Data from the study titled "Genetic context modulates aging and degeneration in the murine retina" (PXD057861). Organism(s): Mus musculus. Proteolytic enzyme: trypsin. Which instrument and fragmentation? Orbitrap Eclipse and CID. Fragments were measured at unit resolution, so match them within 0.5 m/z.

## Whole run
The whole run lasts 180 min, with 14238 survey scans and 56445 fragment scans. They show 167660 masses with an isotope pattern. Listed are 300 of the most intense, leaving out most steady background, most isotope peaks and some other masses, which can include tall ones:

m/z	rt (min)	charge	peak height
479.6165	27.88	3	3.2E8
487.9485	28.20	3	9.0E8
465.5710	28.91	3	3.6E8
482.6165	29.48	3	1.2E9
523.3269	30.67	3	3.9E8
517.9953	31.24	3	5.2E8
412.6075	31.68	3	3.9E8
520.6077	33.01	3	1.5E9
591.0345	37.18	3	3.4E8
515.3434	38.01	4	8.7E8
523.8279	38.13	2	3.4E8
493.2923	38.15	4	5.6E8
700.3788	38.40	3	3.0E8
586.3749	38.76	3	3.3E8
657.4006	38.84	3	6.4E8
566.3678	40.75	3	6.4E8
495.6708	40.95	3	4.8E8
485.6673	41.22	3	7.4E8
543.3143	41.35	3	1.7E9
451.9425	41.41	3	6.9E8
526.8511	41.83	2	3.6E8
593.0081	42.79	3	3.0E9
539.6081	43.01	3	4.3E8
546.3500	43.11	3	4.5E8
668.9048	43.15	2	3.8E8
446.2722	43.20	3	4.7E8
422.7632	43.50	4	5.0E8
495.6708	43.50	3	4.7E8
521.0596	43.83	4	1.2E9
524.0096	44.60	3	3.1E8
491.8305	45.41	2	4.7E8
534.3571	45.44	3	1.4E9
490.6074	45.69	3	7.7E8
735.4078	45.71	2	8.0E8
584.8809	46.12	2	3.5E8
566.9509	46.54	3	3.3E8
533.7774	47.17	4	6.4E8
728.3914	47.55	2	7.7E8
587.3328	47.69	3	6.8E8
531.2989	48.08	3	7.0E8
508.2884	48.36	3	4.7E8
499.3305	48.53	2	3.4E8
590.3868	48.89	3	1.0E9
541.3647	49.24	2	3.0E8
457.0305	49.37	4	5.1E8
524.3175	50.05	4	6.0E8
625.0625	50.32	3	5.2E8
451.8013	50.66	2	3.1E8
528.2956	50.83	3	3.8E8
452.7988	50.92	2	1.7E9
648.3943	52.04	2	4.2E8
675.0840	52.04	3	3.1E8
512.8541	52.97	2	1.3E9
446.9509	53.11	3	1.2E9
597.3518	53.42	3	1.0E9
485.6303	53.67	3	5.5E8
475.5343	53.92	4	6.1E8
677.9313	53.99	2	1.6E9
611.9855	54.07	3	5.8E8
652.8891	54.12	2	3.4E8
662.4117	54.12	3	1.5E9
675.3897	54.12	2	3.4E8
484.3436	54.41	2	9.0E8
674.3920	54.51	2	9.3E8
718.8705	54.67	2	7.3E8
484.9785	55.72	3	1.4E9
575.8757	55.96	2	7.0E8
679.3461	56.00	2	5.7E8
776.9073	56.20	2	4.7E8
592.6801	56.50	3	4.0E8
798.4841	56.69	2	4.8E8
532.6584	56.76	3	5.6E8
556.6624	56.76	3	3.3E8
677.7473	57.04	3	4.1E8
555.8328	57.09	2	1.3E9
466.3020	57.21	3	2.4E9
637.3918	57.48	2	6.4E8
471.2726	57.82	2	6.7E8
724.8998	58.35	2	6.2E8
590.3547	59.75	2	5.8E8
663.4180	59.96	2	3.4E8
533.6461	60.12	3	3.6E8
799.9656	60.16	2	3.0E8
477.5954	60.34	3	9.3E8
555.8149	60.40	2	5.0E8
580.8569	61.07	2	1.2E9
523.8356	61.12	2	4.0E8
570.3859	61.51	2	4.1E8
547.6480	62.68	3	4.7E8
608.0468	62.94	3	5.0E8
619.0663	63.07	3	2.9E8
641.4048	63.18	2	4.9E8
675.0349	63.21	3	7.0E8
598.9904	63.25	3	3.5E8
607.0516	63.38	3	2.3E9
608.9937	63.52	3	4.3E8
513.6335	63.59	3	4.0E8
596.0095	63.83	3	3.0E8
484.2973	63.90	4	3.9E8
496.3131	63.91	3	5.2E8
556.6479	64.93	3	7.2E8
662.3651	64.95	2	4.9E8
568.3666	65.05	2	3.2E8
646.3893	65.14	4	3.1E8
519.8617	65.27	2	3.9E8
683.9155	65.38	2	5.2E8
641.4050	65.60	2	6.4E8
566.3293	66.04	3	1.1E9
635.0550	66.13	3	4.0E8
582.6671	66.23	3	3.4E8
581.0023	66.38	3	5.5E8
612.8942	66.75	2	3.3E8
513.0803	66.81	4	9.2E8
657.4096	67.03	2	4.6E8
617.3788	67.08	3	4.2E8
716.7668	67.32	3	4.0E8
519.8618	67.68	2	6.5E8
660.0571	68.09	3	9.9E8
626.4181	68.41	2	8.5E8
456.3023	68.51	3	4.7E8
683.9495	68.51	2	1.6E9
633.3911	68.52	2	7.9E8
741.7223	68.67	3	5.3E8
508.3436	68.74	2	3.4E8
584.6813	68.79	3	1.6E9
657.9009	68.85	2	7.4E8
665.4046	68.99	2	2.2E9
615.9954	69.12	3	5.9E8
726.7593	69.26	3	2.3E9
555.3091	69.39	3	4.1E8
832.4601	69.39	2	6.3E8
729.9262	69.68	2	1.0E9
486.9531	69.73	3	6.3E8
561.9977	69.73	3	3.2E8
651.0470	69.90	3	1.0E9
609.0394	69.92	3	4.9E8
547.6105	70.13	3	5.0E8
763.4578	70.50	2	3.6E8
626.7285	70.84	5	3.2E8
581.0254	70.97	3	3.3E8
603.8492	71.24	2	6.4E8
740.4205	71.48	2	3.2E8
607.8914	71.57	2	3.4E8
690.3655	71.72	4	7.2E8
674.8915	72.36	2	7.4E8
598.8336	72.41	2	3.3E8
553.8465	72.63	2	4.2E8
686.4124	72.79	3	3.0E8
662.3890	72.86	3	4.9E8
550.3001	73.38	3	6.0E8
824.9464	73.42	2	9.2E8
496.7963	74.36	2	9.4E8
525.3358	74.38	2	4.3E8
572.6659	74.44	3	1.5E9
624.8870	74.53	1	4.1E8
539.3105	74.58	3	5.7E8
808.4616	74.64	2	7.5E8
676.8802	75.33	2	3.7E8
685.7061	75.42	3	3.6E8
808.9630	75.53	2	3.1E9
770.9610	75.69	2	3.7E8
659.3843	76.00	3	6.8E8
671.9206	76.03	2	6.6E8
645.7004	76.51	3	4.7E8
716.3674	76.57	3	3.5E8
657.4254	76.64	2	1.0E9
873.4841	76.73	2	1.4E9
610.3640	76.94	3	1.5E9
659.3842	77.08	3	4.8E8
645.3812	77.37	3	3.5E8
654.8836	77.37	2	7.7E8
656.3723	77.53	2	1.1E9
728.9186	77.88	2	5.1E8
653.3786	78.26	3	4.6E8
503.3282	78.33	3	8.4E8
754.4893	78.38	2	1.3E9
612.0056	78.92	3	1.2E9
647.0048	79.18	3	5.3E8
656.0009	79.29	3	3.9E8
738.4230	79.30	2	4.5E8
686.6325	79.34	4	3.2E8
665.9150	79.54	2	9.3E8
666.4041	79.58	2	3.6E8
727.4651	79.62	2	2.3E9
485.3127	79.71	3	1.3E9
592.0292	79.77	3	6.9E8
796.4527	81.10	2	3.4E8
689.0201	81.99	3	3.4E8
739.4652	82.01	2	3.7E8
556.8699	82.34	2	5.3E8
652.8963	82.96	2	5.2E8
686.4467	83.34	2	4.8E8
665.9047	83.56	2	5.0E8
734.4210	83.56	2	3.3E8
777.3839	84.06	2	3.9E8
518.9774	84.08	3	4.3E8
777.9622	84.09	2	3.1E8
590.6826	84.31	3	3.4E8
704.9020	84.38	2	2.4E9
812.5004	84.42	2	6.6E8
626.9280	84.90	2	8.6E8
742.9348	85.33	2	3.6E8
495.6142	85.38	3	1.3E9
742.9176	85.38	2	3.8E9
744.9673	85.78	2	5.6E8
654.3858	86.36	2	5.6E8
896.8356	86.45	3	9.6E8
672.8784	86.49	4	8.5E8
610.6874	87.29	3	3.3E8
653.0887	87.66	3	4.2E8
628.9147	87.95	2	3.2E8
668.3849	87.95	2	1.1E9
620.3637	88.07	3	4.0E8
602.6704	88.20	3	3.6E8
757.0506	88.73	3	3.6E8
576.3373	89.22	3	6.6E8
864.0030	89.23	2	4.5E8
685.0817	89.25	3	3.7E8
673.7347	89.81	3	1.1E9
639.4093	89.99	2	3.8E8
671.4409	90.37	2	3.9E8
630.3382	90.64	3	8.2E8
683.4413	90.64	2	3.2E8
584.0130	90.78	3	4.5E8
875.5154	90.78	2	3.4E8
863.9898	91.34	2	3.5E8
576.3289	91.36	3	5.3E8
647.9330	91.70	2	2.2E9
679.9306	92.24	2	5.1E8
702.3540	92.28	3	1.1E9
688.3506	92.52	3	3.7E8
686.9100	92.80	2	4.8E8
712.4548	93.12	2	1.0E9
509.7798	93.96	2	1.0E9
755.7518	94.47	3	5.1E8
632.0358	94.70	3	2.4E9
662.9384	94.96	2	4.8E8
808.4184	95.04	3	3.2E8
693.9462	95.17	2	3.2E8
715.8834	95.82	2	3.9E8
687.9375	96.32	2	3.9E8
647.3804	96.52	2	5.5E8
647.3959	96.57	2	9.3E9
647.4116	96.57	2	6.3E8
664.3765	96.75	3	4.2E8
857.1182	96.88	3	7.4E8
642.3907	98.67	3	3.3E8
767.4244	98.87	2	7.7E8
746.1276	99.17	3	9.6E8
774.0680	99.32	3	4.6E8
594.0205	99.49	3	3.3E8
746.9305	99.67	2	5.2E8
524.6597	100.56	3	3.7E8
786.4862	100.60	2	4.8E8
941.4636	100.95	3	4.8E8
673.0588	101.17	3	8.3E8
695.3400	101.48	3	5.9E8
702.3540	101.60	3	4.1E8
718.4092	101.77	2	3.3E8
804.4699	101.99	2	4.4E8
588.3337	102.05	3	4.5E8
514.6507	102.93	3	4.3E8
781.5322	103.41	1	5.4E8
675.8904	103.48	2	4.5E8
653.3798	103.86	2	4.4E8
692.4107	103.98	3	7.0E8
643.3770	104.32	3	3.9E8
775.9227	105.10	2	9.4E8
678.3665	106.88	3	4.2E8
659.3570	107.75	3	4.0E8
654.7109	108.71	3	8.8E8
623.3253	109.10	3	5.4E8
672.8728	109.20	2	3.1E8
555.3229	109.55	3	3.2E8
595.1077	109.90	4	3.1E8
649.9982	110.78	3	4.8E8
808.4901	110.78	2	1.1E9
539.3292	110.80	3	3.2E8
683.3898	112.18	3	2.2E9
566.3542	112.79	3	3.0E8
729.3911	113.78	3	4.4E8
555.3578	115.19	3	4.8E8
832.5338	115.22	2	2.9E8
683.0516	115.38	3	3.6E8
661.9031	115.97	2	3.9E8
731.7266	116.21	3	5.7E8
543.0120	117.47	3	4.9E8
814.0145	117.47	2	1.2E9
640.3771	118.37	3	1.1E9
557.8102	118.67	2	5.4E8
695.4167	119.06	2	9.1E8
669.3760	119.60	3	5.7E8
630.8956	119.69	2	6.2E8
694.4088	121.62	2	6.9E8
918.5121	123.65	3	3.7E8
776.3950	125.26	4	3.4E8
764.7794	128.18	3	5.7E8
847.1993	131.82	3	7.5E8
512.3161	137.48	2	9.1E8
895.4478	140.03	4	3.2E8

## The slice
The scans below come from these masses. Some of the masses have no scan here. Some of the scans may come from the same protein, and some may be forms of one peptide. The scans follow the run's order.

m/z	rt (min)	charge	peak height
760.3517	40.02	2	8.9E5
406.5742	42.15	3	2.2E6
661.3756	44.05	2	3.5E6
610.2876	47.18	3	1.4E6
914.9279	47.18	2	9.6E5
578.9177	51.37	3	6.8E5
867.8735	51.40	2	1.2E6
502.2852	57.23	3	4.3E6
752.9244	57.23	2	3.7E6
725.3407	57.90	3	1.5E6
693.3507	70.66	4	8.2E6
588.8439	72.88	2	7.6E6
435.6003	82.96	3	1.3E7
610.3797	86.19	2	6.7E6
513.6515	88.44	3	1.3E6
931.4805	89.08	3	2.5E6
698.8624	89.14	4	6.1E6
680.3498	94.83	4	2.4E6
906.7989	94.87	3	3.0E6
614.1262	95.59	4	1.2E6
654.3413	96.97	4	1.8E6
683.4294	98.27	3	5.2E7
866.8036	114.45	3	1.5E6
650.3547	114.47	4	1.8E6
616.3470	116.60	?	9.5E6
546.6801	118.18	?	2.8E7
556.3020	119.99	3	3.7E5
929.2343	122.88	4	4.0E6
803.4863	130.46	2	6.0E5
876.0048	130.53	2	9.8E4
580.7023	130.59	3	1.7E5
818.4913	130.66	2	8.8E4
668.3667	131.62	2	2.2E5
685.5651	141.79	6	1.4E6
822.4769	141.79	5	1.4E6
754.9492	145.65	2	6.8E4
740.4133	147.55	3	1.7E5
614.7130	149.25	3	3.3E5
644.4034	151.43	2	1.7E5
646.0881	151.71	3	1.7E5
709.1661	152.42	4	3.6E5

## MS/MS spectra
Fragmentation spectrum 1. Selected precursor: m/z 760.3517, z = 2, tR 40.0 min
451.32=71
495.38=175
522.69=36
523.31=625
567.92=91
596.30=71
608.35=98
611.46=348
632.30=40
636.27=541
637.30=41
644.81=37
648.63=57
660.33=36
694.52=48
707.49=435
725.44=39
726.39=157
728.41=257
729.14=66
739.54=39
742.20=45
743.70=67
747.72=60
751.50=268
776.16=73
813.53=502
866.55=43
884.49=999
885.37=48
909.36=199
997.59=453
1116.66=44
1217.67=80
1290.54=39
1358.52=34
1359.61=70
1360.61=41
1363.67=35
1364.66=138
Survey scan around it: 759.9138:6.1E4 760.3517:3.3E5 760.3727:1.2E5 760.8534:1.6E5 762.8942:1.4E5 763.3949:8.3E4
Possible sequences: unidentified

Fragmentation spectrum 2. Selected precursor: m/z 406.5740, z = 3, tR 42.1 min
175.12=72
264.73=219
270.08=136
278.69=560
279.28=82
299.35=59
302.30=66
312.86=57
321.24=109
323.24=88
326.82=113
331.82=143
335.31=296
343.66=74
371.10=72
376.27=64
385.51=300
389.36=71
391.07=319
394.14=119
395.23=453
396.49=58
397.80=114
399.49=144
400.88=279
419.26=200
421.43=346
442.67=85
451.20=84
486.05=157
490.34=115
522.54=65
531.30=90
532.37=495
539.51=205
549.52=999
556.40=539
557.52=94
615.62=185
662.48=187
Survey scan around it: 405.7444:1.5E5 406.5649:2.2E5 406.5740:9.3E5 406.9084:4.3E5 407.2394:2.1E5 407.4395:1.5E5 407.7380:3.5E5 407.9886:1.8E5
Possible sequences:
- [TMTpro]-NHLQFVR, 99%
Protein: Lengsin (Lgsn, Q8CIX8)
Ion assignments: 549.52 is y4, 278.69 is b2^2, 556.40 is b2, 421.43 is y3, 335.31 is b3^2, 419.26 is b1, 662.48 is y5, 399.49 is b4^2, 331.82 is y5^2, 557.52 is b2 M+1, 175.12 is y1, 522.54 is b6^2

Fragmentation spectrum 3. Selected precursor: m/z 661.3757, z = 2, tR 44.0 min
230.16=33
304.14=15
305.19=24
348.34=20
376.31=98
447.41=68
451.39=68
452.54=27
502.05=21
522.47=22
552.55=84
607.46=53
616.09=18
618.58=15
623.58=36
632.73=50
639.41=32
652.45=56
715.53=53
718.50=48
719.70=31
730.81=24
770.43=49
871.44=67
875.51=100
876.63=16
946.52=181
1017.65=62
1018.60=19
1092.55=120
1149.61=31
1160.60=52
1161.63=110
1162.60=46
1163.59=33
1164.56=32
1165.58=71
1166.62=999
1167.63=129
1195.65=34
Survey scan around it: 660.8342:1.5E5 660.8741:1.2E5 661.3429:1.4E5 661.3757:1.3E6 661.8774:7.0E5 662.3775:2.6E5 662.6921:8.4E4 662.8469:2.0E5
Possible sequences: no peptide assigned

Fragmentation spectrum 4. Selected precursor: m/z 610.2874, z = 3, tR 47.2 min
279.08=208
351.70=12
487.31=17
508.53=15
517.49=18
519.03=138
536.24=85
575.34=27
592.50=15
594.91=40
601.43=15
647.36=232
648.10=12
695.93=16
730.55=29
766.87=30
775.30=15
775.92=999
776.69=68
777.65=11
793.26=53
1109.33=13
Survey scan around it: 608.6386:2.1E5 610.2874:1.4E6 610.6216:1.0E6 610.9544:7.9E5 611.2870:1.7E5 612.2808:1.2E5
Possible sequences:
- [TMTpro]-ATATAC[Carbamidomethyl]RPC[Carbamidomethyl]PC[Carbamidomethyl]PY, 90%
Protein: Basement membrane-specific heparan sulfate proteoglycan core protein (Hspg2, Q05793)
Ion assignments: 775.92 is b11^2, 647.36 is b9^2, 279.08 is y2, 519.03 is b7^2, 536.24 is y4, 793.26 is y6, 766.87 is b11-H2O^2, 1109.33 is y8

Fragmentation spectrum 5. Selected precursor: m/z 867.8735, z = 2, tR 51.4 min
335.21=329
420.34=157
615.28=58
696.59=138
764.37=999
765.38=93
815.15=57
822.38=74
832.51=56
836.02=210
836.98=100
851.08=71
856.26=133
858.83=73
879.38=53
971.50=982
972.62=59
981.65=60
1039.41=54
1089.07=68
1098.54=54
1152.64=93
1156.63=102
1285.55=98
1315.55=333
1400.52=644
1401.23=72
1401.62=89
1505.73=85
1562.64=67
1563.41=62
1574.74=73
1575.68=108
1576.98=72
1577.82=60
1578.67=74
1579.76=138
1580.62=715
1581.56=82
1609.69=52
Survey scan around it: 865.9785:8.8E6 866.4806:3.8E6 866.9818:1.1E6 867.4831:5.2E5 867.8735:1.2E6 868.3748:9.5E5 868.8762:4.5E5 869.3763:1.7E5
Possible sequences:
- [TMTpro]-DYLC[Carbamidomethyl]DGQEDC[Carbamidomethyl]R, 99%
Protein: Basement membrane-specific heparan sulfate proteoglycan core protein (Hspg2, Q05793)
Ion assignments: 764.37 is y6, 971.50 is b5, 1400.52 is b9, 1315.55 is y10, 335.21 is y2, 420.34 is b1, 696.59 is b3, 856.26 is b4, 1156.63 is b7, 1285.55 is b8, 1152.64 is y9, 765.38 is y6 M+1, 858.83 is precursor-H2O^2, 972.62 is b5 M+1, 1039.41 is y8, 879.38 is y7

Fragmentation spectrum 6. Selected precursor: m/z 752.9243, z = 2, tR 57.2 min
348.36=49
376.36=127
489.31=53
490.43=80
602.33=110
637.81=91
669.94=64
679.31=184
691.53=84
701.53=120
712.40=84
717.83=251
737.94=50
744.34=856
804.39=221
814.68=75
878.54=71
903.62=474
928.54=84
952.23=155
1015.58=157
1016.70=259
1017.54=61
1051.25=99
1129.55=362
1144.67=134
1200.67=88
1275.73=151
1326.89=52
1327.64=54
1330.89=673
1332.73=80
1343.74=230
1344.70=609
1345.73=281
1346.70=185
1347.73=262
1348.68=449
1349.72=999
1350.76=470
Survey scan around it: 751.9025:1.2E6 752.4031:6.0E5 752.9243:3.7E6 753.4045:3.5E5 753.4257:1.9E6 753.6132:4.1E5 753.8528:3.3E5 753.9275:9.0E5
Possible sequences:
- [TMTpro]-ANSNLVLQADR, 99%
Protein: U5 small nuclear ribonucleoprotein 200 kDa helicase (Snrnp200, Q6P4T2)
Ion assignments: 744.34 is precursor-H2O^2, 1330.89 is b10, 903.62 is b6, 1129.55 is y10, 1016.70 is b7, 804.39 is b5, 1015.58 is y9, 1144.67 is b8, 376.36 is b1, 701.53 is y6, 602.33 is y5, 928.54 is y8, 691.53 is b4, 490.43 is b2, 814.68 is y7, 1017.54 is b7 M+1, 489.31 is y4, 348.36 is a1

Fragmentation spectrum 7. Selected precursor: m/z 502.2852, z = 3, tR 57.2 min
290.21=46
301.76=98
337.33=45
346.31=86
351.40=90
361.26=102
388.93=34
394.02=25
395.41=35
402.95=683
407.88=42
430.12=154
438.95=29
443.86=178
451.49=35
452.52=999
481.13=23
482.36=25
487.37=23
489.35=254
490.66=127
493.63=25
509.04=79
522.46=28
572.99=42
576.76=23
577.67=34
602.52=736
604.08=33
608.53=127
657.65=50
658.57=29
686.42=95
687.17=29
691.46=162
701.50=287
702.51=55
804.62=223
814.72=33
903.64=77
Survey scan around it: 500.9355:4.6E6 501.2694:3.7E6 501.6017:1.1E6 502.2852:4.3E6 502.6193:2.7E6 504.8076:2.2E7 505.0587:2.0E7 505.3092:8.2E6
The same neutral mass as scan 6, at another charge and at about the same time. Shared peaks include that scan's b4, b5, b6, y4, y5, y6 and y7.
Possible sequences:
- [TMTpro]-ANSNLVLQADR, 99%
Protein: U5 small nuclear ribonucleoprotein 200 kDa helicase (Snrnp200, Q6P4T2)
Ion assignments: 452.52 is b6^2, 602.52 is y5, 402.95 is b5^2, 701.50 is y6, 489.35 is y4, 804.62 is b5, 691.46 is b4, 608.53 is b9^2, 361.26 is y3, 301.76 is y5^2, 351.40 is y6^2, 346.31 is b4^2, 903.64 is b6, 702.51 is y6 M+1, 290.21 is y2, 572.99 is b8^2, 407.88 is y7^2, 814.72 is y7

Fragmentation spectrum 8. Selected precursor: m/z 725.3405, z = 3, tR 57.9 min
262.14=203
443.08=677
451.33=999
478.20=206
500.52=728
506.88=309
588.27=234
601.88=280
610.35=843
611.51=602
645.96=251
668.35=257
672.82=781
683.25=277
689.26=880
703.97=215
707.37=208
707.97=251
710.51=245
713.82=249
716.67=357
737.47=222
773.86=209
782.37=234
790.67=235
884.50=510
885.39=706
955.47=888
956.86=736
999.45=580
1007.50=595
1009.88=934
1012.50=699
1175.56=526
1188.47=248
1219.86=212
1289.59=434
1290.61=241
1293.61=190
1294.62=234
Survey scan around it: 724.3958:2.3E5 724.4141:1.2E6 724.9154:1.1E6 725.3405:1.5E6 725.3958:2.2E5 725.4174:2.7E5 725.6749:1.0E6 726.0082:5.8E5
Possible sequences:
- [TMTpro]-C[Carbamidomethyl]TGNFAGYNC[Carbamidomethyl]GGC[Carbamidomethyl]K[TMTpro], 99%
Protein: L-dopachrome tautomerase (Dct, P29812)
Ion assignments: 451.33 is y1, 955.47 is b6, 610.35 is y8^2, 500.52 is y6^2, 885.39 is y5, 1012.50 is b7, 999.45 is y6, 1175.56 is b8, 884.50 is b5, 1289.59 is b9, 506.88 is b7^2, 668.35 is y3, 645.96 is y9^2, 588.27 is b8^2, 782.37 is b12^2, 737.47 is b4, 707.37 is y4-H2O, 478.20 is b6^2

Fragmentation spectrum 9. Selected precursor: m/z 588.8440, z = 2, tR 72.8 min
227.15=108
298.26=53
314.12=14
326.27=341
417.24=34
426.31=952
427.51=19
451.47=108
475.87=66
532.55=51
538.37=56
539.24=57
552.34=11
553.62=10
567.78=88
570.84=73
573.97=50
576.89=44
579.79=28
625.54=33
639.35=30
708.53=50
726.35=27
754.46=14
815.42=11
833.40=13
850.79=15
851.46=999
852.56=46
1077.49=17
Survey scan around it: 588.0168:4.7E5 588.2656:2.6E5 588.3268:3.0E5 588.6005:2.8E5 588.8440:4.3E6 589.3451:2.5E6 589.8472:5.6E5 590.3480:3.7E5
Possible sequences:
- [Acetyl]-ALVPESSK[TMTpro], 99%
Protein: LBH domain containing 1 (Lbhd1, A0A087WPA0)
Ion assignments: 851.46 is y5, 426.31 is y5^2, 326.27 is b3, 227.15 is b2, 451.47 is y1, 475.87 is y6^2, 538.37 is y2, 298.26 is a3, 532.55 is y7^2, 852.56 is y5 M+1, 417.24 is y5-H2O^2, 625.54 is y3, 639.35 is b6, 579.79 is precursor-H2O^2, 726.35 is b7, 754.46 is y4, 552.34 is b5

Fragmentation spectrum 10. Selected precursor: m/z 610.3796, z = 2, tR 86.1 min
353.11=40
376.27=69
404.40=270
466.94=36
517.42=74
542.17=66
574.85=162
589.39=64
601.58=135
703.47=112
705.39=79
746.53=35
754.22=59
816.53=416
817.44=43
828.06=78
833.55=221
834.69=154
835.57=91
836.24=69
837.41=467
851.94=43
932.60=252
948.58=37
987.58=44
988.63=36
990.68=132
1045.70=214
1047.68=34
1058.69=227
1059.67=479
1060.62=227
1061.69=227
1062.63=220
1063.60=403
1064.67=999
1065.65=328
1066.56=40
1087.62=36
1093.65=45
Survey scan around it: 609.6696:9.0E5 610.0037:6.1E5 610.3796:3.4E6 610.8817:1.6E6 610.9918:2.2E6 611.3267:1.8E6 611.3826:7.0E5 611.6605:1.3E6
Possible sequences:
- [TMTpro]-VLGMQVLR, 99%
Protein: Glyoxalase domain-containing protein 4 (Glod4, Q9CPV4)
Ion assignments: 816.53 is y7, 404.40 is b1, 932.60 is b6, 833.55 is b5, 1045.70 is b7, 601.58 is precursor-H2O^2, 703.47 is y6, 705.39 is b4, 517.42 is b2, 376.27 is a1, 817.44 is y7 M+1

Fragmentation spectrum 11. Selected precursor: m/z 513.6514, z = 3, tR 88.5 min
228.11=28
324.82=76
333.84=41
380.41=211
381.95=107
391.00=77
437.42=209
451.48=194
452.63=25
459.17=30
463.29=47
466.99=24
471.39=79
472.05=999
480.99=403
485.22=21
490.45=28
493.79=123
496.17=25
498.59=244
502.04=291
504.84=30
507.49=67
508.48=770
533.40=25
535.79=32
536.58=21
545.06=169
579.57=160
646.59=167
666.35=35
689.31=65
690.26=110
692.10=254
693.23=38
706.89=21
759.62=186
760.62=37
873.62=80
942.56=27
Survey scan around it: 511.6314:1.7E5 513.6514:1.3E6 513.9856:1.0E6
Possible sequences:
- [TMTpro]-IDILNSAGK[TMTpro], 99%
Protein: SWI/SNF-related matrix-associated actin-dependent regulator of chromatin subfamily A member 5 (Smarca5, Q91ZW3)
Ion assignments: 472.05 is b6-H2O^2, 508.48 is y2, 480.99 is b6^2, 380.41 is b4^2, 437.42 is b5^2, 451.48 is y1, 759.62 is b4, 545.06 is b8^2, 646.59 is b3, 579.57 is y3, 381.95 is y5-H2O^2, 873.62 is b5, 391.00 is y5^2, 324.82 is y4-H2O^2, 333.84 is y4^2, 760.62 is b4 M+1, 490.45 is y2-H2O, 533.40 is b2, 452.63 is y1 M+1

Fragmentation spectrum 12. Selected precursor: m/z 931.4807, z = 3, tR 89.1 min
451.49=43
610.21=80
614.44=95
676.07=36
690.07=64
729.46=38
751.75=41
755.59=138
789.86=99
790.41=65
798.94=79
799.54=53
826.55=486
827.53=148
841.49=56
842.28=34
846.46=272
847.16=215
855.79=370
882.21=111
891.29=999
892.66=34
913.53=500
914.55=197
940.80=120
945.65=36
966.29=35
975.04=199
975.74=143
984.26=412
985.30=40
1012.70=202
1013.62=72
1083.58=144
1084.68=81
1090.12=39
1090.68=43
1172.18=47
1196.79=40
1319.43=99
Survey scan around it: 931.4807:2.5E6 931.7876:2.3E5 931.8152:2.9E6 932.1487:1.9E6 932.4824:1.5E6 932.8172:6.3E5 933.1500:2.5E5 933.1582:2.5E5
Possible sequences:
- [TMTpro]-TVFVGHTGDC[Carbamidomethyl]MSLAVSPDYK[TMTpro], 99%
Protein: Guanine nucleotide-binding protein G(I)/G(S)/G(T) subunit beta-3 (Gnb3, Q61011)
Ion assignments: 891.29 is b14^2, 913.53 is y5, 826.55 is y4, 984.26 is b16^2, 855.79 is b13^2, 846.46 is b13-H2O^2, 1012.70 is y6, 975.04 is b16-H2O^2, 914.55 is y5 M+1, 827.53 is y4 M+1, 1083.58 is y7, 755.59 is b11^2, 940.80 is b15^2, 882.21 is b14-H2O^2, 789.86 is b12-H2O^2, 614.44 is y2, 1084.68 is y7 M+1, 610.21 is b9^2, 798.94 is b12^2, 1013.62 is y6 M+1, 690.07 is b10^2, 451.49 is y1, 1196.79 is y8, 1090.12 is b18^2, 729.46 is y3, 945.65 is b6

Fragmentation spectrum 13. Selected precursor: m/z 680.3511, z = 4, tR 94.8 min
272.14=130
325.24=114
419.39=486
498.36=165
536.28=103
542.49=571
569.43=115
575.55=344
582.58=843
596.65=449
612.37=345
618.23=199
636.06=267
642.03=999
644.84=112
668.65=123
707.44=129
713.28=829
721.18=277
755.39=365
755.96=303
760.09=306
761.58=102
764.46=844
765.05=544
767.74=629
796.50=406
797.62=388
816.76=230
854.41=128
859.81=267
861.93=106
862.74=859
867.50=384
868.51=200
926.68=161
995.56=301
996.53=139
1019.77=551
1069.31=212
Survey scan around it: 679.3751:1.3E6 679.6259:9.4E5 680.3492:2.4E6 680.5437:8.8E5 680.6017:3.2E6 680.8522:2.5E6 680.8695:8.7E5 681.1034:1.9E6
Possible sequences:
- [TMTpro]-LDDGHLNNSLGSPVQADVYFPR, 99%
Protein: Galectin-related protein (Lgalsl, Q8VED9)
Ion assignments: 862.74 is b14^2, 764.46 is b12^2, 582.58 is y4, 1019.77 is b17^2, 419.39 is y3, 596.65 is y10^2, 796.50 is y6, 867.50 is y7, 995.56 is y8, 721.18 is b11^2, 636.06 is b9^2, 1069.31 is b18^2, 868.51 is y7 M+1, 498.36 is y8^2, 926.68 is b15^2, 996.53 is y8 M+1, 272.14 is y2, 668.65 is y12^2

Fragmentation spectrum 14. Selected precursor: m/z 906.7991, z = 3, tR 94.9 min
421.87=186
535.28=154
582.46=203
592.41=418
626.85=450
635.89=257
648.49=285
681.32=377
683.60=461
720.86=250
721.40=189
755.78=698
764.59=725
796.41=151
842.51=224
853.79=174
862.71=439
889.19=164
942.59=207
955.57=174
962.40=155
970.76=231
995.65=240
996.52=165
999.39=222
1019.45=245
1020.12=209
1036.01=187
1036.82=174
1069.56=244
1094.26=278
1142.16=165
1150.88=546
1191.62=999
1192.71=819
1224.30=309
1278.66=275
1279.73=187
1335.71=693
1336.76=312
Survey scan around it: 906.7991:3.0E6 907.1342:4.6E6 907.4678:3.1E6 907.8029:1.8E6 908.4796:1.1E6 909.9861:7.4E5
Same neutral mass as scan 13, at another charge and at about the same time. Shared peaks include that scan's b9^2, b11^2, b12^2, b14^2, b17^2, y4, y6 and y8.
Possible sequences:
- [TMTpro]-LDDGHLNNSLGSPVQADVYFPR, 99%
Protein: Galectin-related protein (Lgalsl, Q8VED9)
Ion assignments: 1191.62 is y10, 1192.71 is y10 M+1, 764.59 is b12^2, 1335.71 is y12, 1150.88 is b19^2 or y21^2, 862.71 is b14^2, 592.41 is b8^2, 681.32 is y5, 1336.76 is y12 M+1, 1224.30 is b20^2, 648.49 is b3, 1278.66 is y11, 635.89 is b9^2, 720.86 is b11^2, 1019.45 is b17^2, 1069.56 is b7, 995.65 is y8, 842.51 is b5, 582.46 is y4, 1279.73 is y11 M+1, 1036.01 is y19^2, 421.87 is b5^2, 955.57 is b6, 996.52 is y8 M+1, 962.40 is b16^2, 535.28 is b7^2, 796.41 is y6

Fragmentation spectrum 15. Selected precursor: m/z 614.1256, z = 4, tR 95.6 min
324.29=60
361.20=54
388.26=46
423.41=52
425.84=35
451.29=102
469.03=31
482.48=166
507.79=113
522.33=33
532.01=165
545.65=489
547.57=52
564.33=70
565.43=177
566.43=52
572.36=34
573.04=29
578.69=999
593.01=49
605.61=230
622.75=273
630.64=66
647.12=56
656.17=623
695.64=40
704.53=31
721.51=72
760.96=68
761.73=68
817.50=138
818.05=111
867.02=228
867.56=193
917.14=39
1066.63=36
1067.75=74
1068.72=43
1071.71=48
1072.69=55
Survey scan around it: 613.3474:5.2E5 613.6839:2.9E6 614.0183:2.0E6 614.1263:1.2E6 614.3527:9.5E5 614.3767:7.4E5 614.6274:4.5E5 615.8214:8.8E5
Possible sequences:
- [TMTpro]-SEEDK[TMTpro]IPLLVVGNK[TMTpro], 99%
Protein: Ras-related protein Ral-B (Ralb, Q9JIW9)
Ion assignments: 656.17 is b6^2, 867.02 is b10^2, 565.43 is y2, 817.50 is b9^2, 451.29 is y1, 721.51 is y4, 760.96 is b8^2, 566.43 is y2 M+1, 572.36 is y8^2

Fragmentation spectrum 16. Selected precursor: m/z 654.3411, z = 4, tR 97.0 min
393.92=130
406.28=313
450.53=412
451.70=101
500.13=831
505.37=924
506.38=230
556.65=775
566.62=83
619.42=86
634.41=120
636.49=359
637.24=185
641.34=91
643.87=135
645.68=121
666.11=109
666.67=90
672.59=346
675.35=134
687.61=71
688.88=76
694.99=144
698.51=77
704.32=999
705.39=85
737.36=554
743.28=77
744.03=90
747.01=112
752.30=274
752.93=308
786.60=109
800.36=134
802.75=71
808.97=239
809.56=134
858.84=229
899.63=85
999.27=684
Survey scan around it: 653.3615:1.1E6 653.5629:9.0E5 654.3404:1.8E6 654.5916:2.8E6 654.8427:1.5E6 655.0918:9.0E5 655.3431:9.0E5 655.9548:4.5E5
Possible sequences:
- [TMTpro]-SPPTVLVIC[Carbamidomethyl]GPGNNGGDGLVC[Carbamidomethyl]AR, 99%
Protein: NAD(P)H-hydrate epimerase (Naxe, Q8K4Z3)
Ion assignments: 505.37 is y4, 999.27 is b18^2, 672.59 is y14^2, 406.28 is y3, 752.30 is y15^2, 808.97 is y16^2, 506.38 is y4 M+1, 858.84 is y17^2, 643.87 is y13^2, 675.35 is y6, 786.60 is b5, 899.63 is b6, 743.28 is y15-H2O^2, 687.61 is b4

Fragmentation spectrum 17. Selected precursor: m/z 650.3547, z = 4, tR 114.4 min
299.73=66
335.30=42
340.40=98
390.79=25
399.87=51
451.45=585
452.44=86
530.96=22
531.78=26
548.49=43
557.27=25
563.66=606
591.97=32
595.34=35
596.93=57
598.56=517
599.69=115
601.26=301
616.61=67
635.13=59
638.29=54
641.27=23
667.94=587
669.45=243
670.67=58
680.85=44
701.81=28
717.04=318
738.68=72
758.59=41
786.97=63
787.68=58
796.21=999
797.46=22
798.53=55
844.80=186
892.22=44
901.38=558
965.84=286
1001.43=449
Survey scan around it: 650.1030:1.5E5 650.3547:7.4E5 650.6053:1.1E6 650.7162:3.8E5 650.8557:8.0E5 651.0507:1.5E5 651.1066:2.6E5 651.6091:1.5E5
Possible sequences:
- [TMTpro]-TVLEHYALEDDPLEAFK[TMTpro], 99%
Protein: Mitochondrial import inner membrane translocase subunit TIM50 (Timm50, Q9D880)
Ion assignments: 796.21 is b11^2, 451.45 is y1, 901.38 is b13^2, 598.56 is y2, 1001.43 is b15^2, 965.84 is b14^2, 669.45 is y3, 844.80 is b12^2, 599.69 is y2 M+1, 452.44 is y1 M+1, 738.68 is b10^2, 616.61 is b8^2, 299.73 is y2^2, 798.53 is y4, 399.87 is y4^2, 335.30 is y3^2

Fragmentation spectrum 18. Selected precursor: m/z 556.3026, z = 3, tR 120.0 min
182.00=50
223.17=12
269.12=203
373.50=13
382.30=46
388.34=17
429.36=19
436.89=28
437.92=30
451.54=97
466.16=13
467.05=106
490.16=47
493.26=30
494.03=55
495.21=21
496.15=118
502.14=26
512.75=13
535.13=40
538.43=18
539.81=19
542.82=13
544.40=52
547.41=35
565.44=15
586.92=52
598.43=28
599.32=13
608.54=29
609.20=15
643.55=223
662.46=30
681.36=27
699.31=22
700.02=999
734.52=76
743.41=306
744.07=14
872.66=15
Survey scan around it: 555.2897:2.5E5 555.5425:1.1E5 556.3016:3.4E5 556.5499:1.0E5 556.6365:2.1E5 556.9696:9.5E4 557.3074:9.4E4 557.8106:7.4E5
Possible sequences:
- [TMTpro]-HFPSVNWLISY, 99%
Protein: V-type proton ATPase catalytic subunit A (Atp6v1a, P50516)
Ion assignments: 700.02 is b9^2, 743.41 is b10^2, 643.55 is b8^2, 269.12 is y2, 734.52 is b10-H2O^2, 494.03 is b6^2, 586.92 is b7^2, 182.00 is y1, 382.30 is y3, 436.89 is b5^2, 681.36 is y5

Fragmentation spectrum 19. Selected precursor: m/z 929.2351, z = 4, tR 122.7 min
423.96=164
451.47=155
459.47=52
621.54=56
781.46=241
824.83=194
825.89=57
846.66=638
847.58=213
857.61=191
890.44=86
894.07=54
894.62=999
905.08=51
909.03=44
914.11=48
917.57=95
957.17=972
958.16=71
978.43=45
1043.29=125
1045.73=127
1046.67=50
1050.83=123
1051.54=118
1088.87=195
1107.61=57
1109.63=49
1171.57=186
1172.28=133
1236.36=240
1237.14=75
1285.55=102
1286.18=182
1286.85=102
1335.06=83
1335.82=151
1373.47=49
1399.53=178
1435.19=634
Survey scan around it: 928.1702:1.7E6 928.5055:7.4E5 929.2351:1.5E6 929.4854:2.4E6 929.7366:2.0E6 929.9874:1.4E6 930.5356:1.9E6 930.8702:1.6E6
Possible sequences:
- [TMTpro]-FMEYPHFPPLSTFGGAEEEVVQAPQGIK[TMTpro], 90%
Protein: LBH domain containing 1 (Lbhd1, A0A087WPA0)
Ion assignments: 846.66 is y5, 1435.19 is b23^2, 1236.36 is b19^2, 847.58 is y5 M+1, 857.61 is b4-H2O, 1171.57 is b18^2, 1399.53 is b22^2, 423.96 is y5^2, 451.47 is y1, 1045.73 is y7, 1285.55 is b20^2, 917.57 is y6, 1335.06 is b21^2, 621.54 is y3, 459.47 is y6^2, 1046.67 is y7 M+1, 1109.63 is b6, 978.43 is b14^2

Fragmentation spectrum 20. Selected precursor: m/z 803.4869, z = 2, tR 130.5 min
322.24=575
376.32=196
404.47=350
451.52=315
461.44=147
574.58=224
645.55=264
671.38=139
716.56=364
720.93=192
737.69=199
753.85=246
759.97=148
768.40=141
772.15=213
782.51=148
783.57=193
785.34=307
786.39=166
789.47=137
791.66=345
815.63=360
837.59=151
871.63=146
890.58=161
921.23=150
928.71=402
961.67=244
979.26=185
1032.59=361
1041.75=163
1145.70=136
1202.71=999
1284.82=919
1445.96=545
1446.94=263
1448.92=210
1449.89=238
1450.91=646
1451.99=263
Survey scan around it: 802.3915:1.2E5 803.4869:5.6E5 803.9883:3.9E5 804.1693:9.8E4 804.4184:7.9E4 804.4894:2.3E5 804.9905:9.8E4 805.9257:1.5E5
Possible sequences:
- [TMTpro]-VGLAAVIIQDFR, 99%
Protein: Probable arginine--tRNA ligase, mitochondrial (Rars2, Q3U186)
Ion assignments: 1202.71 is y11, 1284.82 is b10, 322.24 is y2, 928.71 is b7, 716.56 is b5, 1032.59 is y9, 815.63 is b6, 404.47 is b1, 791.66 is y6, 645.55 is b4, 961.67 is y8, 574.58 is b3, 376.32 is a1, 1041.75 is b8, 890.58 is y7, 461.44 is b2, 1145.70 is y10

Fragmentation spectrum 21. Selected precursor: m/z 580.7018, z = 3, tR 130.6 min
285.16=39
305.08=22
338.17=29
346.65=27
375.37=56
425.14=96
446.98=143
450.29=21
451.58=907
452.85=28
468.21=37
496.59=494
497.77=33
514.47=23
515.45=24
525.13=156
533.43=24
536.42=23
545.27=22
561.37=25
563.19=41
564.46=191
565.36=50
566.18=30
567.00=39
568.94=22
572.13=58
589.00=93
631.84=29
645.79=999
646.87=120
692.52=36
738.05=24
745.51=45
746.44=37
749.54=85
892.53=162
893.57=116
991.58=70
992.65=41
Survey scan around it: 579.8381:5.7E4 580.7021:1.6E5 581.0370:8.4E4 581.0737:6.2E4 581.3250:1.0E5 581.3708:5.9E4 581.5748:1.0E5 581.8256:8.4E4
Possible sequences:
- [TMTpro]-IVDLFVGQLK[TMTpro], 99%
Protein: Ubiquitin carboxyl-terminal hydrolase 21 (Usp21, Q9QZL6)
Ion assignments: 645.79 is b9^2, 451.58 is y1, 496.59 is b6^2, 564.46 is y2, 892.53 is b5, 525.13 is b7^2, 446.98 is b5^2, 893.57 is b5 M+1, 425.14 is y5^2, 589.00 is b8^2, 749.54 is y4, 991.58 is b6, 375.37 is y4^2, 565.36 is y2 M+1, 745.51 is b4, 992.65 is b6 M+1, 692.52 is y3

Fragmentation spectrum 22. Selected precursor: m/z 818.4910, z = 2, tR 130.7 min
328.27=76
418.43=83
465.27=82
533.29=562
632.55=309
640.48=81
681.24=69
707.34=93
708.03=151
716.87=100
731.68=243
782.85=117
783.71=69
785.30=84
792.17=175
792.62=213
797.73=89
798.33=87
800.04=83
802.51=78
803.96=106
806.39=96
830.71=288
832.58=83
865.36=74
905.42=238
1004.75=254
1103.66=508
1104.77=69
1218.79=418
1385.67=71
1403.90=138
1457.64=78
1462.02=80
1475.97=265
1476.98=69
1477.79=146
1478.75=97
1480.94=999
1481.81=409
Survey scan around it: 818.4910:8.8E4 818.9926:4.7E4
Possible sequences:
- [TMTpro]-LDVVVVSVAGAFR, 99%
Protein: Atlastin-3 (Atl3, Q91YH5)
Ion assignments: 533.29 is b2, 1103.66 is y11, 1218.79 is y12, 632.55 is b3, 830.71 is b5, 1004.75 is y10, 731.68 is b4, 905.42 is y9, 806.39 is y8, 707.34 is y7, 418.43 is b1, 1462.02 is b12, 802.51 is a5, 1104.77 is y11 M+1

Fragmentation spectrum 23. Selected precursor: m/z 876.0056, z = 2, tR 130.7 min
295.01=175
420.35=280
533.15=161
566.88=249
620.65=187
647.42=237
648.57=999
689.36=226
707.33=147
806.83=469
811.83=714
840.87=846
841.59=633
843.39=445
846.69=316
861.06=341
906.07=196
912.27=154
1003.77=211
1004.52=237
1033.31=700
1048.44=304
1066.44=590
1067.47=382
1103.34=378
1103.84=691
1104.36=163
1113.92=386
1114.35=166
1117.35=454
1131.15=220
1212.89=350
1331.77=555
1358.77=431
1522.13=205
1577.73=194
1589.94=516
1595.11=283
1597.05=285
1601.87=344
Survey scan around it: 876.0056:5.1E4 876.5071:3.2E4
Against scan 22, the neutral mass is about 115.03 Da heavier. Recurring here: that scan's y7, y8, y10 and y11. Shifted by that mass: scan 22's b2 to 648.57 (b3 here), b4 to 846.69 (b5 here).
Possible sequences:
- [TMTpro]-DLDVVVVSVAGAFR, 99%
Protein: Atlastin-3 (Atl3, Q91YH5)
Ion assignments: 648.57 is b3, 1103.84 is y11, 1331.77 is y13, 806.83 is y8, 1358.77 is b11, 1212.89 is b9-H2O, 846.69 is b5, 420.35 is b1, 1004.52 is y10, 689.36 is y7-H2O, 620.65 is y6 or a3, 707.33 is y7

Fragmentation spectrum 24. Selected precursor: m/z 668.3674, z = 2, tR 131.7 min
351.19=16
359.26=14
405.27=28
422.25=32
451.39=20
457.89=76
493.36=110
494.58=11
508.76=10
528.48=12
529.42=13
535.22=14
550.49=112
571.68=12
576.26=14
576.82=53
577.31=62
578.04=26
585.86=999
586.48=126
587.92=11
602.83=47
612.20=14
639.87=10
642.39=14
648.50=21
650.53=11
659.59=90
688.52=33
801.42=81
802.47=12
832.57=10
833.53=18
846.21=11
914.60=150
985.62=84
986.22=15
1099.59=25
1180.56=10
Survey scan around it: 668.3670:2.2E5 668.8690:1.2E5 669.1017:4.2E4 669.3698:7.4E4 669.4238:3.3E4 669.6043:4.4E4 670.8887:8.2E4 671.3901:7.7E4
Possible sequences:
- [TMTpro]-YGYLLANAF, 99%
Protein: Neuronal cell adhesion molecule (Nrcam, Q810U4)
Ion assignments: 914.60 is b5, 659.59 is precursor-H2O^2, 985.62 is b6, 801.42 is b4, 688.52 is b3, 422.25 is y4, 405.27 is y4-NH3, 1099.59 is b7, 648.50 is y6, 351.19 is y3, 802.47 is b4 M+1

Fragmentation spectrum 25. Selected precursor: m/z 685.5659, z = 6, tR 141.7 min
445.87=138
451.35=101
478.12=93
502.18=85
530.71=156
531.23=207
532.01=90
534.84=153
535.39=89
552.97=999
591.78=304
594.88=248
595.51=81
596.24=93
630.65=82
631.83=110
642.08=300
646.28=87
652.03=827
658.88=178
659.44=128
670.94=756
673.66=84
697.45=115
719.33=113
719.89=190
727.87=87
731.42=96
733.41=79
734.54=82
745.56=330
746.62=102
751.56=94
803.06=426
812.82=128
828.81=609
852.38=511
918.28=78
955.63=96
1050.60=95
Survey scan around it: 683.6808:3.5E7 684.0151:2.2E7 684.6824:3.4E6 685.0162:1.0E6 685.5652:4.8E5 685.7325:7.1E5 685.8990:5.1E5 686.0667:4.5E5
Possible sequences:
- [TMTpro]-LLDVPILLTEQYPEGLGPTVPELGAQGIRPVSK[TMTpro], 99%
Protein: Isochorismatase domain-containing protein 2A (Isoc2a, P85094)
Ion assignments: 652.03 is y16^3, 670.94 is y17^3, 828.81 is y13^2, 803.06 is y21^3, 745.56 is b4, 642.08 is b9^2, 594.88 is y8^2, 531.23 is b2 or y7^2, 658.88 is y10^2, 445.87 is y5^2, 746.62 is b4 M+1, 451.35 is y1, 955.63 is b6, 646.28 is b3, 630.65 is y9^2, 734.54 is y4

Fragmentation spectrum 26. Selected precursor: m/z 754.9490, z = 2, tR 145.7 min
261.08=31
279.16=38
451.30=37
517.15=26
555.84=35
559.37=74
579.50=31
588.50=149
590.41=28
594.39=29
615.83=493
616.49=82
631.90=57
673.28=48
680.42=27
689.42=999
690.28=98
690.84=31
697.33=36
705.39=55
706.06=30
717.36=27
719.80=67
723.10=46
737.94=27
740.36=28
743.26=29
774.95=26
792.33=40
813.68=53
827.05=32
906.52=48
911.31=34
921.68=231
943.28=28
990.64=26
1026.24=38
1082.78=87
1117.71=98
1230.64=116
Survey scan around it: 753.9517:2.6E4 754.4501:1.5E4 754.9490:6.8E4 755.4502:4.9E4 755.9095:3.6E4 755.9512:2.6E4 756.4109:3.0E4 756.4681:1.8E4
Possible sequences:
- [TMTpro]-STVLSEPVLFL, 98%
Protein: Oxaloacetate tautomerase FAHD1, mitochondrial (Fahd1, Q8R0F8)
Ion assignments: 921.68 is b6, 588.50 is y5, 1230.64 is b9, 1117.71 is y10 or b8, 705.39 is b4, 792.33 is b5, 279.16 is y2, 261.08 is y2-H2O, 717.36 is y6, 990.64 is a7

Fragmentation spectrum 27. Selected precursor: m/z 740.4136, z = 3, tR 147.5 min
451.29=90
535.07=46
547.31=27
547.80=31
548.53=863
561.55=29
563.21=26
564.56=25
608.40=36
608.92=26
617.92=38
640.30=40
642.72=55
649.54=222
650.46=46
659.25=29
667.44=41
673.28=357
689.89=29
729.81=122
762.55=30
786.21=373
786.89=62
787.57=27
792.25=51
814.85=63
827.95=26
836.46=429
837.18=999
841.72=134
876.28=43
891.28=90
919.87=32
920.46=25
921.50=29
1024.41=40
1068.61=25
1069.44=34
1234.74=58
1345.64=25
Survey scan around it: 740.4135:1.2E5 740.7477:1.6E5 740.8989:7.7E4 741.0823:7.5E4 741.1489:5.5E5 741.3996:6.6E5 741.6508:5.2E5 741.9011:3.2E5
Possible sequences:
- [TMTpro]-PNFEEFFEILTPK[TMTpro], 99%
Protein: Guanylate cyclase soluble subunit alpha-1 (Gucy1a1, Q9ERL9)
Ion assignments: 548.53 is y2, 836.46 is b11^2, 786.21 is b10^2, 673.28 is b8^2, 649.54 is y3, 729.81 is b9^2, 451.29 is y1, 535.07 is b6^2, 650.46 is y3 M+1, 608.40 is b7^2, 762.55 is y4, 921.50 is b5, 1068.61 is b6

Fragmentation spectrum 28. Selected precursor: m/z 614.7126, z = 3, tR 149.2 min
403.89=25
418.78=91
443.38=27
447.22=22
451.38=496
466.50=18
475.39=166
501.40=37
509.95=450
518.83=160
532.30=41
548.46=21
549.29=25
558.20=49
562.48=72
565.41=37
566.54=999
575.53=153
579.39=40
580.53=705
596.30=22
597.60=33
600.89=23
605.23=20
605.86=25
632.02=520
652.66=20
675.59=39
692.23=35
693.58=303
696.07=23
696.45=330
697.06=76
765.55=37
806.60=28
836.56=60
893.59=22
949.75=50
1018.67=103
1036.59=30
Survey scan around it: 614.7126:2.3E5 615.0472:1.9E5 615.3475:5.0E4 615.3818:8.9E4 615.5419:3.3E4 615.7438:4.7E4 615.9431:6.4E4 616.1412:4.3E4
Possible sequences:
- [TMTpro]-FAEIALSLLEK[TMTpro], 99%
Protein: Isoform 2 of Long-chain-fatty-acid--CoA ligase 6 (Acsl6, Q91WC3-2) (or a close relative)
Ion assignments: 566.54 is b8-H2O^2, 580.53 is y2, 632.02 is b9^2, 451.38 is y1, 509.95 is b7-H2O^2, 693.58 is y3, 475.39 is b6^2, 518.83 is b7^2, 575.53 is b8^2, 1018.67 is b7-H2O, 418.78 is b5^2, 562.48 is y2-H2O, 836.56 is b5, 949.75 is b6, 675.59 is y3-H2O, 765.55 is b4, 1036.59 is b7, 806.60 is y4, 403.89 is y4^2, 696.07 is y10^2, 893.59 is y5

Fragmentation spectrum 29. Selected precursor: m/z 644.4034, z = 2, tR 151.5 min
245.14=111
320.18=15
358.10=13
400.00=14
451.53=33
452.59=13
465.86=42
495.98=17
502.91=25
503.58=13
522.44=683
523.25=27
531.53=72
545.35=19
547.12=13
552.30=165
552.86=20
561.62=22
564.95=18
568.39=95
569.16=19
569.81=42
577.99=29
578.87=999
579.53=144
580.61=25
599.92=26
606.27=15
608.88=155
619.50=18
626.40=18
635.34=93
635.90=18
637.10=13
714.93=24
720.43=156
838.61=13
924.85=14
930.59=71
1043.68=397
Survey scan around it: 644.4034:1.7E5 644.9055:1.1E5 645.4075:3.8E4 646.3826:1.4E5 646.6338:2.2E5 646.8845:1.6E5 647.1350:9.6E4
Possible sequences:
- [TMTpro]-QWTPLIIL, 98%
Protein: Diacylglycerol kinase epsilon (Dgke, Q9R1C6)
Ion assignments: 1043.68 is b6, 720.43 is b3, 245.14 is y2, 568.39 is y5, 635.34 is precursor-H2O^2, 930.59 is b5

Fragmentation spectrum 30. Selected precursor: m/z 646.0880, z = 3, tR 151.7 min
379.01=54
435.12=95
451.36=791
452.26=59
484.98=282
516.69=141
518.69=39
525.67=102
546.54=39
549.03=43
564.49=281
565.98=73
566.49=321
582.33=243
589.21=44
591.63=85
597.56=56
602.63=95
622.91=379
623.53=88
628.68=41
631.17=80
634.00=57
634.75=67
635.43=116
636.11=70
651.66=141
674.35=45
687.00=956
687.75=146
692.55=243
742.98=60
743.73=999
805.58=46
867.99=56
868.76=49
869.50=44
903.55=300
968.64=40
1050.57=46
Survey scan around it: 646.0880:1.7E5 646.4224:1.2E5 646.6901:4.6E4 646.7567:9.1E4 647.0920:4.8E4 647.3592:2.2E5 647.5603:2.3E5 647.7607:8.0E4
Possible sequences:
- [TMTpro]-LPQILVYLGALK[TMTpro], 99%
Protein: Queuosine 5'-phosphate N-glycosylase/hydrolase (QNG1, G3X8U3)
Ion assignments: 743.73 is b11^2, 687.00 is b10^2, 451.36 is y1, 622.91 is b8^2, 566.49 is b7^2, 484.98 is y6^2 or b6^2, 564.49 is y2, 692.55 is y4, 651.66 is b9^2, 635.43 is y3, 452.26 is y1 M+1, 805.58 is y5, 869.50 is b5, 546.54 is y2-H2O

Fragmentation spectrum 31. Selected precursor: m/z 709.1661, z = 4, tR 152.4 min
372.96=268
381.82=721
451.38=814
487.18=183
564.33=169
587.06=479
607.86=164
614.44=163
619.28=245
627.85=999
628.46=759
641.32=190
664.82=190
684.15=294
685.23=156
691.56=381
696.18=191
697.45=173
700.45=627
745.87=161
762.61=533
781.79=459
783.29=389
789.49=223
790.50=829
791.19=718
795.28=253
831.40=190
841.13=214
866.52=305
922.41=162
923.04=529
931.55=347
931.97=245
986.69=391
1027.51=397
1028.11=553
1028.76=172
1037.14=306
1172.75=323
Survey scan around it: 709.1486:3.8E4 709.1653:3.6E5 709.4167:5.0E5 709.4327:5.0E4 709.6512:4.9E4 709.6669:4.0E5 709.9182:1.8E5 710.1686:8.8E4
Possible sequences:
- [TMTpro]-VIPYFTQTPYSFLPLPTIK[TMTpro], 90%
Protein: Basement membrane-specific heparan sulfate proteoglycan core protein (Hspg2, Q05793)
Ion assignments: 790.50 is y11^2, 451.38 is y1, 381.82 is y4^2, 762.61 is y4, 931.55 is b13^2, 841.13 is y12^2, 487.18 is y6^2, 564.33 is y2, 614.44 is b3, 922.41 is b13-H2O^2

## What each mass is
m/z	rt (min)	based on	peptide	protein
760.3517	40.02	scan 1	unknown	-
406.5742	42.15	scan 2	[TMTpro]-NHLQFVR	Lgsn
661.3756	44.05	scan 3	unknown	-
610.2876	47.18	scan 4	[TMTpro]-ATATAC[Carbamidomethyl]RPC[Carbamidomethyl]PC[Carbamidomethyl]PY	Hspg2
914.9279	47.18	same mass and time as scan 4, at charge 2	[TMTpro]-ATATAC[Carbamidomethyl]RPC[Carbamidomethyl]PC[Carbamidomethyl]PY	Hspg2
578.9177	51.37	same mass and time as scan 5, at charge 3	[TMTpro]-DYLC[Carbamidomethyl]DGQEDC[Carbamidomethyl]R	Hspg2
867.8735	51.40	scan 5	[TMTpro]-DYLC[Carbamidomethyl]DGQEDC[Carbamidomethyl]R	Hspg2
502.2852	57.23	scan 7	[TMTpro]-ANSNLVLQADR	Snrnp200
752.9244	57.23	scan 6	[TMTpro]-ANSNLVLQADR	Snrnp200
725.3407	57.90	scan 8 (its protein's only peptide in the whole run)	[TMTpro]-C[Carbamidomethyl]TGNFAGYNC[Carbamidomethyl]GGC[Carbamidomethyl]K[TMTpro]	Dct (rests on one peptide)
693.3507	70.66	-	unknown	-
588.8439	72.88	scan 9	[Acetyl]-ALVPESSK[TMTpro]	Lbhd1
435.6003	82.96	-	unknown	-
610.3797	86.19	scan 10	[TMTpro]-VLGMQVLR	Glod4
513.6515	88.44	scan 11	[TMTpro]-IDILNSAGK[TMTpro]	Smarca5
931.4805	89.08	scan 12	[TMTpro]-TVFVGHTGDC[Carbamidomethyl]MSLAVSPDYK[TMTpro]	Gnb3
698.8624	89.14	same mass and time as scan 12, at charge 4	[TMTpro]-TVFVGHTGDC[Carbamidomethyl]MSLAVSPDYK[TMTpro]	Gnb3
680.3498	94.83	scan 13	[TMTpro]-LDDGHLNNSLGSPVQADVYFPR	Lgalsl
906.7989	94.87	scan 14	[TMTpro]-LDDGHLNNSLGSPVQADVYFPR	Lgalsl
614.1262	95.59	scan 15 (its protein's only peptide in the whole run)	[TMTpro]-SEEDK[TMTpro]IPLLVVGNK[TMTpro]	Ralb (rests on one peptide)
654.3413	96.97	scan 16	[TMTpro]-SPPTVLVIC[Carbamidomethyl]GPGNNGGDGLVC[Carbamidomethyl]AR	Naxe
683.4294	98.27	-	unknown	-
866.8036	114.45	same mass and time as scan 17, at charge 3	[TMTpro]-TVLEHYALEDDPLEAFK[TMTpro]	Timm50
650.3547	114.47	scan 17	[TMTpro]-TVLEHYALEDDPLEAFK[TMTpro]	Timm50
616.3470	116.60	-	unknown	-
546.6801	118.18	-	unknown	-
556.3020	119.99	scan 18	[TMTpro]-HFPSVNWLISY	Atp6v1a
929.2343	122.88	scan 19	[TMTpro]-FMEYPHFPPLSTFGGAEEEVVQAPQGIK[TMTpro]	Lbhd1
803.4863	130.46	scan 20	[TMTpro]-VGLAAVIIQDFR	Rars2
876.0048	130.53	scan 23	[TMTpro]-DLDVVVVSVAGAFR	Atl3
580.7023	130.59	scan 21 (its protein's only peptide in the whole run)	[TMTpro]-IVDLFVGQLK[TMTpro]	Usp21 (rests on one peptide)
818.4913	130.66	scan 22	[TMTpro]-LDVVVVSVAGAFR	Atl3
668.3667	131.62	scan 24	[TMTpro]-YGYLLANAF	Nrcam
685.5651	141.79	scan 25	[TMTpro]-LLDVPILLTEQYPEGLGPTVPELGAQGIRPVSK[TMTpro]	Isoc2a
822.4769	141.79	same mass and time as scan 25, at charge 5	[TMTpro]-LLDVPILLTEQYPEGLGPTVPELGAQGIRPVSK[TMTpro]	Isoc2a
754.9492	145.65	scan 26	[TMTpro]-STVLSEPVLFL	Fahd1
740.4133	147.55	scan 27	[TMTpro]-PNFEEFFEILTPK[TMTpro]	Gucy1a1
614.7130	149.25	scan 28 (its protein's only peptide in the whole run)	[TMTpro]-FAEIALSLLEK[TMTpro]	Acsl6 (or a close relative) (rests on one peptide)
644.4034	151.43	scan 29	[TMTpro]-QWTPLIIL	Dgke
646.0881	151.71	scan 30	[TMTpro]-LPQILVYLGALK[TMTpro]	QNG1
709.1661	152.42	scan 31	[TMTpro]-VIPYFTQTPYSFLPLPTIK[TMTpro]	Hspg2

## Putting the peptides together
- Scans 4, 5 and 31: 3 peptides of Basement membrane-specific heparan sulfate proteoglycan core protein (Hspg2, Q05793). These scans cover residues 301-311, 806-818 and 2983-3001 of its 3707 residues.
- Scans 9 and 19: 2 peptides of LBH domain containing 1 (Lbhd1, A0A087WPA0). These scans cover residues 2-9 and 162-189 of its 259 residues.
- Scans 22 and 23: 2 peptides of Atlastin-3 (Atl3, Q91YH5). These scans cover residues 57-70 of its 541 residues.